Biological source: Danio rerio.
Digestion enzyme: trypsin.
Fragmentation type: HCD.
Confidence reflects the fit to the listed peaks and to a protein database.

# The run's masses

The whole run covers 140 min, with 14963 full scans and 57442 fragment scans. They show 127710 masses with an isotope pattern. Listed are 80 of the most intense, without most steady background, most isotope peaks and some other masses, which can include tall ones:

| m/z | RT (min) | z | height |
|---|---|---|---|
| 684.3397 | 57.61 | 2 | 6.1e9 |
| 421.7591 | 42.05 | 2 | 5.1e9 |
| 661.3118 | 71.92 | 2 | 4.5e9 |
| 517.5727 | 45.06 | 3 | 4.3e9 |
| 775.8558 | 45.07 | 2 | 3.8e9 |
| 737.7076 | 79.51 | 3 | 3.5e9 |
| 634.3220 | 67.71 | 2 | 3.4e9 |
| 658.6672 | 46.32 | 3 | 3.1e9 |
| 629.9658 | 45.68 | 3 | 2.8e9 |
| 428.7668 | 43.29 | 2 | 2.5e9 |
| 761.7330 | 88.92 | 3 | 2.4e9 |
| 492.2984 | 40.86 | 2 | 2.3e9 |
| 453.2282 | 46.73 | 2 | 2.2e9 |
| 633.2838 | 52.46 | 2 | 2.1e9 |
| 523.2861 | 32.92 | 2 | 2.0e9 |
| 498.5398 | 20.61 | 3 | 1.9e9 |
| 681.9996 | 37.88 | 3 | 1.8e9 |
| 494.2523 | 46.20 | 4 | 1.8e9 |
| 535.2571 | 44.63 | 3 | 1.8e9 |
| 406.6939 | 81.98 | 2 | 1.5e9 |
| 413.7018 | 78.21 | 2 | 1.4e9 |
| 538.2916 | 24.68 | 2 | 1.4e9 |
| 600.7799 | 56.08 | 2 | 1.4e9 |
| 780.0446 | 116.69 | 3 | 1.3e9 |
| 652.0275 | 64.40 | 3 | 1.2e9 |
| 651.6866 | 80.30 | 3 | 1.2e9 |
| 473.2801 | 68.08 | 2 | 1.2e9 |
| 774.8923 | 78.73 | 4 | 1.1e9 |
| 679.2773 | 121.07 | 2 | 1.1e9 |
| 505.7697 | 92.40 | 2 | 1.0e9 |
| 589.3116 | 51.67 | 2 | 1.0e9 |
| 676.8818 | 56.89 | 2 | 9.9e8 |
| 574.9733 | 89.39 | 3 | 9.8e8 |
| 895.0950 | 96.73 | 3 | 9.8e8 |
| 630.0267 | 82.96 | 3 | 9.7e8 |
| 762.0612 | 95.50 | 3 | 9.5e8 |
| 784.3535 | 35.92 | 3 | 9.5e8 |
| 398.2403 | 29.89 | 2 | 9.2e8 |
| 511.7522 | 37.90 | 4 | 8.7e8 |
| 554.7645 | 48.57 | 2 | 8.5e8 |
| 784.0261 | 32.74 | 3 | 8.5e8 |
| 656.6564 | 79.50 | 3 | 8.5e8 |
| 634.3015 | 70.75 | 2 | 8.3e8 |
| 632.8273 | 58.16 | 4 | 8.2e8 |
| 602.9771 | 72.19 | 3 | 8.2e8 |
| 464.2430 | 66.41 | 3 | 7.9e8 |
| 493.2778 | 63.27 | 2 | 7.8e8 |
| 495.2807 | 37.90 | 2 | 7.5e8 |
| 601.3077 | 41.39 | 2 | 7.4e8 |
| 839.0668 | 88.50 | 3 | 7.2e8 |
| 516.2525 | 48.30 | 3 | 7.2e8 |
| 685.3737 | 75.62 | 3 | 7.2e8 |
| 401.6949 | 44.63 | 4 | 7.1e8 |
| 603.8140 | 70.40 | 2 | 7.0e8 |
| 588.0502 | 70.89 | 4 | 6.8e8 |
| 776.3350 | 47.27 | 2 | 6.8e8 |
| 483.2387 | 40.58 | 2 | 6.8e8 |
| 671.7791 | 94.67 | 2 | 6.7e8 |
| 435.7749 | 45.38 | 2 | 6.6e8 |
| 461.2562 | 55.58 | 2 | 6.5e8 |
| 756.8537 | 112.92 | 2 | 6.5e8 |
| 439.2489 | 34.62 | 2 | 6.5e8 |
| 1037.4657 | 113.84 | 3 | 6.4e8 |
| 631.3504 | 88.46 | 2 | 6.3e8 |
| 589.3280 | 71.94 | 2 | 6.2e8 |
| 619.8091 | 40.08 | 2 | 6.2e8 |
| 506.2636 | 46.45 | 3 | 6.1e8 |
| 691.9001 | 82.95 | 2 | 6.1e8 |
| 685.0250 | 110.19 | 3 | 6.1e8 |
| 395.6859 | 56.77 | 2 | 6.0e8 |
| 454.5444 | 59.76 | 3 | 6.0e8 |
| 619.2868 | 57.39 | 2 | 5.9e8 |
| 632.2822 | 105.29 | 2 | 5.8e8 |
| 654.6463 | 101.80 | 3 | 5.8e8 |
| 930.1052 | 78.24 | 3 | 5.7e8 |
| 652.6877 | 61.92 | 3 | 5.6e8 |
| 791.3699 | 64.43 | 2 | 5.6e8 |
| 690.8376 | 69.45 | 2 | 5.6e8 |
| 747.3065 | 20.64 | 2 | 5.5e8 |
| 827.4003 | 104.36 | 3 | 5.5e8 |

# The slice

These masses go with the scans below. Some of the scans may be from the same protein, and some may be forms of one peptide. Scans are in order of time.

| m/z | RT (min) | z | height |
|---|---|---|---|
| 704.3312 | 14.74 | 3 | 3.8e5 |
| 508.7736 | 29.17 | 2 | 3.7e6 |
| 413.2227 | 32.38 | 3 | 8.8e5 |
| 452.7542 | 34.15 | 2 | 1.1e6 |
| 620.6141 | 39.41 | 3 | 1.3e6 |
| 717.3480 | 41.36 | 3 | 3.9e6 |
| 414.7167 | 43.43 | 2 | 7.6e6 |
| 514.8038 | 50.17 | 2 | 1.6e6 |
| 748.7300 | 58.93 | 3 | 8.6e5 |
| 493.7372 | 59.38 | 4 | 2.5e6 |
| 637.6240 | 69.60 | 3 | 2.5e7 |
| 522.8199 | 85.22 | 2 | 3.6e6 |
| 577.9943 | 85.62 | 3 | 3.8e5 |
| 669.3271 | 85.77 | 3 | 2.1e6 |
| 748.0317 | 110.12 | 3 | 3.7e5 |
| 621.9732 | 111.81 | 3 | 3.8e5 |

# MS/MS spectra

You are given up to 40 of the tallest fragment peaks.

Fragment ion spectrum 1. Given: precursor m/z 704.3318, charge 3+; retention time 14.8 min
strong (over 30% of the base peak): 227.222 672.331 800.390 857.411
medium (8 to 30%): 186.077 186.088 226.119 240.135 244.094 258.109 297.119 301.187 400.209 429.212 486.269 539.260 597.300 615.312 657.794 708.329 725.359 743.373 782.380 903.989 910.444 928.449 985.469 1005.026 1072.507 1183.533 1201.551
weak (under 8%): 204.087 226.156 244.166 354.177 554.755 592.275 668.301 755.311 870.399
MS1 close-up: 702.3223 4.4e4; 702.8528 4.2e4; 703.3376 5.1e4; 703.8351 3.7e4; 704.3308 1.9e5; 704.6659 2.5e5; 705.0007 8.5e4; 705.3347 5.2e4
What it could be:
1. GGEKPQQGQESGAGGAGEGQGPK (confidence 0.99)
Source protein: Bifunctional glutamate/proline--tRNA ligase (eprs1, A0A8M3ARK1)
Fragment assignments:
* 186.088 = int QG
* 226.119 = b5-H2O^2+
* 226.156 = y2-H2O
* 244.094 = b3
* 244.166 = y2
* 258.109 = int QE
* 301.187 = y3
* 354.177 = b4-H2O
* 429.212 = y10^2+
* 486.269 = y5
* 539.260 = int PQQGQ
* 554.755 = b11-H2O^2+
* 592.275 = b12^2+
* 597.300 = b6
* 615.312 = y6
* 668.301 = int PQQGQE
* 672.331 = y7
* 708.329 = b7-NH3
* 725.359 = b7
* 743.373 = y8
* 782.380 = b8
* 800.390 = y9
* 857.411 = y10
* 870.399 = y19^2+
* 910.444 = b9
* 928.449 = y11
* 985.469 = y12
* 1072.507 = y13
* 1183.533 = b12
* 1201.551 = y14

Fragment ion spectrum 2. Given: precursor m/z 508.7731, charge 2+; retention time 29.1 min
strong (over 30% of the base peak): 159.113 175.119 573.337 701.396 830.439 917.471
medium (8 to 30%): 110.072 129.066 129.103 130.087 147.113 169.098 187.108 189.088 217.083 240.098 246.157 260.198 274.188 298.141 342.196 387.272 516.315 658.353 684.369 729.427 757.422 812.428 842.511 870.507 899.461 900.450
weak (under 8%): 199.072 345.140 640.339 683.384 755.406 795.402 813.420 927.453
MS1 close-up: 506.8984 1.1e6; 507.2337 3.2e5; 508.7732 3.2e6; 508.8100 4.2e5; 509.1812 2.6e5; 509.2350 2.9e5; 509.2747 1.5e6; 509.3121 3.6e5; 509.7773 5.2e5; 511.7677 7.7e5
What it could be:
1. VSEQGELVR (confidence 0.99)
Source protein: Bifunctional glutamate/proline--tRNA ligase (eprs1, A0A8M3ARK1)
Fragment assignments:
* 159.113 = a2
* 169.098 = b2-H2O
* 175.119 = y1
* 187.108 = b2
* 189.088 = int SE-CO
* 199.072 = int SE-H2O
* 217.083 = int SE
* 274.188 = y2
* 298.141 = b3-H2O
* 342.196 = y6-H2O^2+
* 345.140 = int SEQ
* 387.272 = y3
* 516.315 = y4
* 573.337 = y5
* 683.384 = y6-H2O
* 684.369 = y6-NH3
* 701.396 = y6
* 812.428 = y7-H2O
* 813.420 = y7-NH3
* 830.439 = y7
* 899.461 = y8-H2O
* 900.450 = y8-NH3
* 917.471 = y8

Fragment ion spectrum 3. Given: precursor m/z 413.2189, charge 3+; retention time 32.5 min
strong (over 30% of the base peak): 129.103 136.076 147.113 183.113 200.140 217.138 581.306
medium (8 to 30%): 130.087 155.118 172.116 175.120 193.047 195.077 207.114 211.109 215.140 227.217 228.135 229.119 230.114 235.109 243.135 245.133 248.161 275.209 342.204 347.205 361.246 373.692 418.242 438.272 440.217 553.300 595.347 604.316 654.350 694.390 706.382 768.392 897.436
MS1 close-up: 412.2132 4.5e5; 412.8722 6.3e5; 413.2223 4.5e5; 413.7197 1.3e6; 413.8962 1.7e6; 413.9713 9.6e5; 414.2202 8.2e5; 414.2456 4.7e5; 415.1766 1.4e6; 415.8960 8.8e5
What it could be:
1. LNLENTDYKK (confidence 0.99)
Source protein: Bifunctional glutamate/proline--tRNA ligase (eprs1, A0A8M3ARK1)
Fragment assignments:
* 129.103 = y1-H2O
* 130.087 = y1-NH3
* 136.076 = imm Y
* 147.113 = y1
* 200.140 = a2
* 211.109 = b2-NH3
* 228.135 = b2
* 275.209 = y2
* 438.272 = y3
* 440.217 = y7-H2O^2+
* 553.300 = y4
* 654.350 = y5
* 768.392 = y6
* 897.436 = y7

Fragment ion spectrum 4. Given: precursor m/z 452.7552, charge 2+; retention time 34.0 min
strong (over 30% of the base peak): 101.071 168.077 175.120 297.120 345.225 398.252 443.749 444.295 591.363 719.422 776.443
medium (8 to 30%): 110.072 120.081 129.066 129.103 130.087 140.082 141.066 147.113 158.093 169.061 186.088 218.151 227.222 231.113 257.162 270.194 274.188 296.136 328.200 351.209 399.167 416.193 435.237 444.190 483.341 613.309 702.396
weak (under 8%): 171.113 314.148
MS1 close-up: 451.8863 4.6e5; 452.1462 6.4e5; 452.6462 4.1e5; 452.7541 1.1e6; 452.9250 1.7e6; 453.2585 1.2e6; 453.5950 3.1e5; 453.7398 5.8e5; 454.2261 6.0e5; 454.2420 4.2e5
What it could be:
1. QGQFVAVR (confidence 0.99)
Source protein: Bifunctional glutamate/proline--tRNA ligase (eprs1, A0A8M3ARK1)
Fragment assignments:
* 101.071 = a1
* 120.081 = imm F
* 158.093 = a2
* 168.077 = b2-H2O
* 169.061 = b2-NH3
* 171.113 = int VA
* 175.120 = y1
* 186.088 = b2
* 257.162 = y2-NH3
* 274.188 = y2
* 296.136 = b3-H2O
* 297.120 = b3-NH3
* 314.148 = b3
* 328.200 = y3-NH3
* 345.225 = y3
* 443.749 = precursor-H2O^2+
* 444.190 = b4-NH3
* 444.295 = y4
* 591.363 = y5
* 613.309 = b6-H2O
* 702.396 = y6-NH3
* 719.422 = y6
* 776.443 = y7

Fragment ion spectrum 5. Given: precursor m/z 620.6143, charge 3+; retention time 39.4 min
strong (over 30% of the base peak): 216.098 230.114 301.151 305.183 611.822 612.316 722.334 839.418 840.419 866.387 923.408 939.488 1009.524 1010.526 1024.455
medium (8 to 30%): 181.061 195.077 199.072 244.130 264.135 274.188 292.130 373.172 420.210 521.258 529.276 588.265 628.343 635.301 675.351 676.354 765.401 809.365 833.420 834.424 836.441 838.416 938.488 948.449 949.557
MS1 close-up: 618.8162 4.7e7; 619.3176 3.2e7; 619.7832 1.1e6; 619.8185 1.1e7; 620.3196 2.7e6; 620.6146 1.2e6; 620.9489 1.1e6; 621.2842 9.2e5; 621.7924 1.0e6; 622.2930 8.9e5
What it could be:
1. SQSGVEFTTGGSSNTDTGK (confidence 0.99)
Source protein: Non-selective voltage-gated ion channel VDAC3 (vdac3, B0R197)
Fragment assignments:
* 199.072 = b2-NH3
* 216.098 = b2
* 244.130 = int SGV
* 305.183 = y3
* 373.172 = int SGVE
* 420.210 = y4
* 521.258 = y5
* 588.265 = b6
* 635.301 = y6
* 722.334 = y7
* 809.365 = y8
* 866.387 = y9
* 923.408 = y10
* 1024.455 = y11

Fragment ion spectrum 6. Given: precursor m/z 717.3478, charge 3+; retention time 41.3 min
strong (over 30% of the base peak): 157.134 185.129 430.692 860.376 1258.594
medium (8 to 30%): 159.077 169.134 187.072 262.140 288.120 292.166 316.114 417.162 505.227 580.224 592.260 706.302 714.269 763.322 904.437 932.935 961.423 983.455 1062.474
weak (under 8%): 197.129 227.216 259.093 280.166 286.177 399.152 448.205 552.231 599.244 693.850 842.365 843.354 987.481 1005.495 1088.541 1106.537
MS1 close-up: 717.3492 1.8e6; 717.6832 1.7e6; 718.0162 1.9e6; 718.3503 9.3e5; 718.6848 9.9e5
What it could be:
1. ALTGEEYKPVTTPGNSGGEDK (confidence 0.99)
Source protein: Bifunctional glutamate/proline--tRNA ligase (eprs1, A0A8M3ARK1)
Fragment assignments:
* 157.134 = a2
* 159.077 = int TG
* 169.134 = int PV-CO
* 185.129 = b2
* 187.072 = int GE
* 197.129 = int PV
* 259.093 = int EE
* 262.140 = y2
* 286.177 = b3
* 288.120 = y6-NH3^2+
* 292.166 = int YK
* 316.114 = int GEE
* 417.162 = int TGEE
* 430.692 = y9^2+
* 448.205 = y4
* 505.227 = y5
* 592.260 = y6
* 693.850 = y14^2+
* 706.302 = y7
* 763.322 = y8
* 842.365 = y9-H2O
* 843.354 = y9-NH3
* 860.376 = y9
* 932.935 = y18^2+
* 961.423 = y10
* 983.455 = y19^2+
* 1062.474 = y11
* 1258.594 = y13

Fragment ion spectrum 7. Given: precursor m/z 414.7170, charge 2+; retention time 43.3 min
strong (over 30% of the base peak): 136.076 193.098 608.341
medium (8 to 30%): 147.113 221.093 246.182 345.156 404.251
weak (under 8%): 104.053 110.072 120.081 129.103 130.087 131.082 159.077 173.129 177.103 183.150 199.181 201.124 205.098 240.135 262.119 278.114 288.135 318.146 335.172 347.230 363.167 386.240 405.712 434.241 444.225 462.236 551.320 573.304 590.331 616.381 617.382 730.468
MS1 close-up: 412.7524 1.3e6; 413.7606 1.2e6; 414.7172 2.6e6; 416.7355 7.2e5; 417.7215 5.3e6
What it could be:
1. GYGFGTVK (confidence 0.99)
Source protein: Non-selective voltage-gated ion channel VDAC3 (vdac3, B0R197)
Fragment assignments:
* 120.081 = imm F
* 129.103 = y1-H2O
* 130.087 = y1-NH3
* 131.082 = int GT-CO
* 136.076 = imm Y
* 147.113 = y1
* 159.077 = int GT
* 173.129 = int TV-CO
* 177.103 = int GF-CO
* 193.098 = a2
* 201.124 = int TV
* 205.098 = int GF
* 221.093 = b2
* 246.182 = y2
* 262.119 = int GFG
* 278.114 = b3
* 347.230 = y3
* 363.167 = int GFGT
* 386.240 = y4-H2O
* 404.251 = y4
* 405.712 = precursor-H2O^2+
* 551.320 = y5
* 590.331 = y6-H2O
* 608.341 = y6

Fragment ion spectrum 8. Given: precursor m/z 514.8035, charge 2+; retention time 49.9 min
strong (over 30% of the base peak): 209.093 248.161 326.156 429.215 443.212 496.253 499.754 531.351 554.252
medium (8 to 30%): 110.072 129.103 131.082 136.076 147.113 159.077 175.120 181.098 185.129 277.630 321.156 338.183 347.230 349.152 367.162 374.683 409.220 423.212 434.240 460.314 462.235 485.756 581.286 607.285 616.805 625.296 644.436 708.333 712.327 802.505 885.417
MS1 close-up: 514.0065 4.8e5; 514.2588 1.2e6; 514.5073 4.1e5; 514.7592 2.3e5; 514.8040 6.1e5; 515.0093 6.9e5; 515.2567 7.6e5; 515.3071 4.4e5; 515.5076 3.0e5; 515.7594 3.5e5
What it could be:
1. EPGTIALVTK (confidence 0.99)
Source protein: GrpE protein homolog (grpel1, Q32PS5)
Fragment assignments:
* 129.103 = y1-H2O
* 147.113 = y1
* 209.093 = b2-H2O
* 248.161 = y2
* 347.230 = y3
* 367.162 = b4-H2O
* 460.314 = y4
* 531.351 = y5
* 644.436 = y6
* 802.505 = y8
Likely interfering peptide: RHEMPPHIYAISESAYR [z=4] - y1 175.120, y2 338.183, y3 409.220, b3 423.212, y4 496.253, b4 554.252, y5 625.296, y6 712.327, b7 885.417

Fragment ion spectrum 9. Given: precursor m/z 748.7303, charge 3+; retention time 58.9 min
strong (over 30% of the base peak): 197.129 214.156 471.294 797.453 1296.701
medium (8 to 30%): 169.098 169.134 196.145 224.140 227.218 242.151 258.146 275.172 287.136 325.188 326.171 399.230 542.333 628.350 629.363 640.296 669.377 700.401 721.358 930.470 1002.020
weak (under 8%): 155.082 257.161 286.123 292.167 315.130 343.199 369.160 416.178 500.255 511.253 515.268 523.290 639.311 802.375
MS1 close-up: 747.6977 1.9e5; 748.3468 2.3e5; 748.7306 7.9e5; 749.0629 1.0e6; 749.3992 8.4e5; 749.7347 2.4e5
What it could be:
1. QLTGQEYKPGMTLPASAPVQK (confidence 0.90)
Source protein: Bifunctional glutamate/proline--tRNA ligase (eprs1, A0A8M3ARK1)
Fragment assignments:
* 155.082 = int PG
* 169.098 = int PA
* 169.134 = int PV-CO
* 197.129 = int PV
* 214.156 = a2
* 224.140 = b2-H2O
* 242.151 = b2
* 257.161 = y2-H2O
* 258.146 = y2-NH3
* 275.172 = y2
* 286.123 = int PGM
* 287.136 = int TGQ
* 292.167 = int YK
* 315.130 = int GQE
* 325.188 = b3-H2O
* 326.171 = b3-NH3
* 343.199 = b3
* 399.230 = y8^2+
* 416.178 = int TGQE
* 471.294 = y4
* 500.255 = int PGMTL
* 511.253 = b5-NH3
* 523.290 = int PASAPV
* 542.333 = y5
* 629.363 = y6
* 639.311 = b6-H2O
* 640.296 = b6-NH3
* 700.401 = y7
* 797.453 = y8
* 802.375 = b7-H2O
* 930.470 = b8-H2O
* 1002.020 = y19^2+
* 1296.701 = y13

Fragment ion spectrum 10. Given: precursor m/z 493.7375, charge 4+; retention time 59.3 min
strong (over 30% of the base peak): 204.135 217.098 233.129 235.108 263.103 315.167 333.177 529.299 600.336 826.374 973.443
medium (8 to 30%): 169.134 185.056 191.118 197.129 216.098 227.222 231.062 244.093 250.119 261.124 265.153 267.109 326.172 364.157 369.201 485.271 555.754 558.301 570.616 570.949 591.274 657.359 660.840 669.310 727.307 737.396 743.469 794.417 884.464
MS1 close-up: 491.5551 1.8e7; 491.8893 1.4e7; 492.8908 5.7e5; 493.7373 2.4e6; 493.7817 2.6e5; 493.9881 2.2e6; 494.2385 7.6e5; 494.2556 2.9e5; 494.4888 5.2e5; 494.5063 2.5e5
What it could be:
1. FDPYEHEAVFHAPVEGK (confidence 0.99)
Source protein: GrpE protein homolog (grpel1, Q32PS5)
Fragment assignments:
* 169.134 = int PV-CO
* 197.129 = int PV
* 204.135 = y2
* 233.129 = int PY-CO
* 235.108 = a2
* 261.124 = int PY
* 263.103 = b2
* 265.153 = y5^2+
* 267.109 = int EH
* 315.167 = y3-H2O
* 326.172 = int PVE
* 333.177 = y3
* 369.201 = y7^2+
* 529.299 = y5
* 570.616 = y15^3+
* 570.949 = y15^3+ 13C
* 600.336 = y6
* 660.840 = y12^2+
* 727.307 = int PYEHEA
* 737.396 = y7
* 884.464 = y8

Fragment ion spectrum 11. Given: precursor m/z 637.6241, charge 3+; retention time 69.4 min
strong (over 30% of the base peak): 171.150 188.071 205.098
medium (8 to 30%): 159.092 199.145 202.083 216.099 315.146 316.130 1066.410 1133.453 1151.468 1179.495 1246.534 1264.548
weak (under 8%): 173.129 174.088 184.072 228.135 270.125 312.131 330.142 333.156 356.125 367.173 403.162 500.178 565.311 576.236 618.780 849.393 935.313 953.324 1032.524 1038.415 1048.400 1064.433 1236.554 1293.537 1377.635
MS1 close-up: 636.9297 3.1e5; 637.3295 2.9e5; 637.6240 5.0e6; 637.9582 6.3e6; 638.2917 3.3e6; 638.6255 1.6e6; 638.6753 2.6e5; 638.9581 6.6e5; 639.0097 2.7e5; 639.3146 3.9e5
What it could be: no reliable match

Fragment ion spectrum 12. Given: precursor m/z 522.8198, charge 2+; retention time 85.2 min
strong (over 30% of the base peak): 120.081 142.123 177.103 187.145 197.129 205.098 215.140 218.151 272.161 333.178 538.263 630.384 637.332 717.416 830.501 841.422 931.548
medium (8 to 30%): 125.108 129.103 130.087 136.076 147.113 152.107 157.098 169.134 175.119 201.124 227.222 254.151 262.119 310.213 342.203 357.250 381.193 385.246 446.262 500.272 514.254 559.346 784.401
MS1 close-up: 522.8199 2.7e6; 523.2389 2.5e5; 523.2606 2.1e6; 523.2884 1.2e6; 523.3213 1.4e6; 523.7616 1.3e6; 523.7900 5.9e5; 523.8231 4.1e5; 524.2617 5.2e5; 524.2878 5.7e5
What it could be:
1. LTLSALIDAK (confidence 0.99)
Source protein: Non-selective voltage-gated ion channel VDAC3 (vdac3, B0R197)
Fragment assignments:
* 129.103 = y1-H2O
* 130.087 = y1-NH3
* 147.113 = y1
* 187.145 = a2
* 197.129 = b2-H2O
* 201.124 = y2-NH3
* 215.140 = b2
* 218.151 = y2
* 254.151 = int LSA-H2O
* 272.161 = int LSA
* 310.213 = b3-H2O
* 333.178 = y3
* 342.203 = int LID
* 385.246 = int LSAL
* 446.262 = y4
* 559.346 = y5
* 630.384 = y6
* 717.416 = y7
* 830.501 = y8
* 931.548 = y9
Likely interfering peptide: GFGFVSFER [z=2] - y1 175.119, b2 205.098, b3 262.119, y4 538.263, y5 637.332, y6 784.401, y7 841.422

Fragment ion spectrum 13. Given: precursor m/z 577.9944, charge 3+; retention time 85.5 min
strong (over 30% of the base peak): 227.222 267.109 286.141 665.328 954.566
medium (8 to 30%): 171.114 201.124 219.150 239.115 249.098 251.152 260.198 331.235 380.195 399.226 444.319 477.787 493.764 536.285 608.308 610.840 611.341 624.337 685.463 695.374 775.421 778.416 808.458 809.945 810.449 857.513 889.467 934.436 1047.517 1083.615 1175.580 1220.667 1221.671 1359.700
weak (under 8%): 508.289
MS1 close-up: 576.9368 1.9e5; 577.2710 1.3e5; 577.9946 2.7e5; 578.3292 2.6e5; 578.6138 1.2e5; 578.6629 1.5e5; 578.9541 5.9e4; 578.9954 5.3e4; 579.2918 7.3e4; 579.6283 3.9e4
What it could be:
1. LGDLIHEPGDLQLALK (confidence 0.99)
Source protein: RUS family member 1 isoform X1 (rusf1, A0AC58IT16)
Fragment assignments:
* 171.114 = b2
* 239.115 = int HE-CO
* 249.098 = int HE-H2O
* 251.152 = int IH
* 260.198 = y2
* 267.109 = int HE
* 286.141 = b3
* 331.235 = y3
* 380.195 = int IHE
* 399.226 = b4
* 444.319 = y4
* 477.787 = y9^2+
* 610.840 = y11^2+
* 611.341 = y11^2+ 13C
* 624.337 = int PGDLQL
* 685.463 = y6
* 778.416 = b7
* 809.945 = y15^2+
* 857.513 = y8
* 954.566 = y9
* 1047.517 = b10
* 1083.615 = y10
* 1220.667 = y11
* 1221.671 = y11 13C

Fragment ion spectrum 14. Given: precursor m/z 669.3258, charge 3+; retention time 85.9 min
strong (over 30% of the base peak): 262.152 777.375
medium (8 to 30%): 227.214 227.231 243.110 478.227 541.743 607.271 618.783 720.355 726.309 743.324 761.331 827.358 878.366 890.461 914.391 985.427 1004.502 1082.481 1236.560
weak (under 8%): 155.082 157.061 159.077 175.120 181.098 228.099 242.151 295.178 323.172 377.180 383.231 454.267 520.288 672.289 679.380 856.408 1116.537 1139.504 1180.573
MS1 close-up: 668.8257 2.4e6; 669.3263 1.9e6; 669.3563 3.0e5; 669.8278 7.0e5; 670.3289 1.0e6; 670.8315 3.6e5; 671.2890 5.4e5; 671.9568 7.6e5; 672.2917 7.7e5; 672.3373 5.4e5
What it could be:
1. SSAPTLAAAPGPASTGC[+45.9877]PFTR (confidence 0.90)
Source protein: Bifunctional glutamate/proline--tRNA ligase (eprs1, A0A8M3ARK1)
Fragment assignments:
* 157.061 = b2-H2O
* 175.120 = y1
* 228.099 = b3-H2O
* 323.172 = int APGP
* 383.231 = int APTL
* 454.267 = int PTLAA
* 520.288 = y4
* 541.743 = y10^2+
* 618.783 = y12^2+
* 726.309 = y6
* 827.358 = y7
* 914.391 = y8
* 985.427 = y9
* 1082.481 = y10
* 1139.504 = y11
* 1236.560 = y12

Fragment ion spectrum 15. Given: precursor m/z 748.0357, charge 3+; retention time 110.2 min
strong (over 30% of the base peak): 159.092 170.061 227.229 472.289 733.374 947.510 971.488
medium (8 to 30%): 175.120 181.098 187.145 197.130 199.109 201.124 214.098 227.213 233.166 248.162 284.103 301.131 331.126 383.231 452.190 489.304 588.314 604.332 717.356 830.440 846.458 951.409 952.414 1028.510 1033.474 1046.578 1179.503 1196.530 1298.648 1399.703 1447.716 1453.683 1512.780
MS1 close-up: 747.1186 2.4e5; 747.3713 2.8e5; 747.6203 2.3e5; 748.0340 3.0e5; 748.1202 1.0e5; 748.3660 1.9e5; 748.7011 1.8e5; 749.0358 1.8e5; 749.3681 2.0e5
What it could be:
1. WNTDNVLTTEVTLEDQLTK + a sodium ion in place of a proton (+21.982 Da) (site open) (confidence 0.90)
Source protein: Non-selective voltage-gated ion channel VDAC3 (vdac3, B0R197)
Fragment assignments:
* 159.092 = imm W
* 201.124 = int VT
* 248.162 = y2
* 284.103 = b2-NH3
* 301.131 = b2
* 331.126 = int NTD
* 489.304 = y4
* 604.332 = y5
* 733.374 = y6
* 846.458 = y7
* 947.510 = y8
* 971.488 = y17^2+
* 1028.510 = y18^2+
* 1046.578 = y9
* 1179.503 = b10-NH3
* 1196.530 = b10
* 1298.648 = y11
* 1399.703 = y12
* 1512.780 = y13

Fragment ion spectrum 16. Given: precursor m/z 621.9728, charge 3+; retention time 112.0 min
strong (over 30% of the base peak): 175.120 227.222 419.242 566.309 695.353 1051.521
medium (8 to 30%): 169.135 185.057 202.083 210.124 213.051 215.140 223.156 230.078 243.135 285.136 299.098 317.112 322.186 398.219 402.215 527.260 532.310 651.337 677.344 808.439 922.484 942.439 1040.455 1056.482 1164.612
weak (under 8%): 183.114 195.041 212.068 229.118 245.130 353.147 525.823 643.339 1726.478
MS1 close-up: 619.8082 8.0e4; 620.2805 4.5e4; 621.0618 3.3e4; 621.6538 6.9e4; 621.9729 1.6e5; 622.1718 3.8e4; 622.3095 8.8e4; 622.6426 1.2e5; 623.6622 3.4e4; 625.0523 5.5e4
What it could be:
1. DNSVFHIENLEFPFR (confidence 0.99)
Source protein: mRNA-capping enzyme (rngtt, Q6NY98)
Fragment assignments:
* 175.120 = y1
* 202.083 = a2
* 210.124 = y3^2+
* 212.068 = b2-H2O
* 213.051 = b2-NH3
* 215.140 = int IE-CO
* 230.078 = b2
* 243.135 = int IE
* 245.130 = int FP
* 285.136 = int FH
* 299.098 = b3-H2O
* 317.112 = b3
* 322.186 = y2
* 398.219 = int FHI
* 402.215 = y3-NH3
* 419.242 = y3
* 527.260 = int FHIE
* 566.309 = y4
* 651.337 = y10^2+
* 677.344 = y5-H2O
* 695.353 = y5
* 808.439 = y6
* 922.484 = y7
* 942.439 = b8
* 1051.521 = y8
* 1056.482 = b9
* 1164.612 = y9

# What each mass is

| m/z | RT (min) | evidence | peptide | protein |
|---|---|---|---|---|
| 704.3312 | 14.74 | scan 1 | GGEKPQQGQESGAGGAGEGQGPK | eprs1 |
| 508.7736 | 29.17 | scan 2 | VSEQGELVR | eprs1 |
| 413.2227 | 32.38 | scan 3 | LNLENTDYKK | eprs1 |
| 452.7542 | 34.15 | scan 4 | QGQFVAVR | eprs1 |
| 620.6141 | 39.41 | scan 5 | SQSGVEFTTGGSSNTDTGK | vdac3 |
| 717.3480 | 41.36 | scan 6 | ALTGEEYKPVTTPGNSGGEDK | eprs1 |
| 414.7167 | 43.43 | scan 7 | GYGFGTVK | vdac3 |
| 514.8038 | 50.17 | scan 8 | EPGTIALVTK | grpel1 |
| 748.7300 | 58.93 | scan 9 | QLTGQEYKPGMTLPASAPVQK | eprs1 |
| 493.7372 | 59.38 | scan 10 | FDPYEHEAVFHAPVEGK | grpel1 |
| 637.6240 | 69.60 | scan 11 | unknown | - |
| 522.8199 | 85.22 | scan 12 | LTLSALIDAK | vdac3 |
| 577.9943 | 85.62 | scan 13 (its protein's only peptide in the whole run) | LGDLIHEPGDLQLALK | rusf1 (rests on one peptide) |
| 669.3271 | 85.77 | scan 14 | SSAPTLAAAPGPASTGC[+45.9877]PFTR | eprs1 |
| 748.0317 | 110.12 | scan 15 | WNTDNVLTTEVTLEDQLTK + a sodium ion in place of a proton (+21.982 Da) (site open) | vdac3 |
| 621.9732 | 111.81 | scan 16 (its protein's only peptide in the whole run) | DNSVFHIENLEFPFR | rngtt (rests on one peptide) |

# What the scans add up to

- Scans 1, 2, 3, 4, 6, 9 and 14: 7 peptides of Bifunctional glutamate/proline--tRNA ligase (eprs1, A0A8M3ARK1). These scans cover residues 600-609, 802-852, 1120-1140, 1165-1187 and 1554-1561 of its 1690 residues.
- Scans 5, 7, 12 and 15: 4 peptides of Non-selective voltage-gated ion channel VDAC3 (vdac3, B0R197). These scans cover residues 56-63, 70-88, 110-128 and 292-301 of its 318 residues.
- Scans 8 and 10: 2 peptides of GrpE protein homolog (grpel1, Q32PS5). These scans cover residues 170-196 of its 217 residues.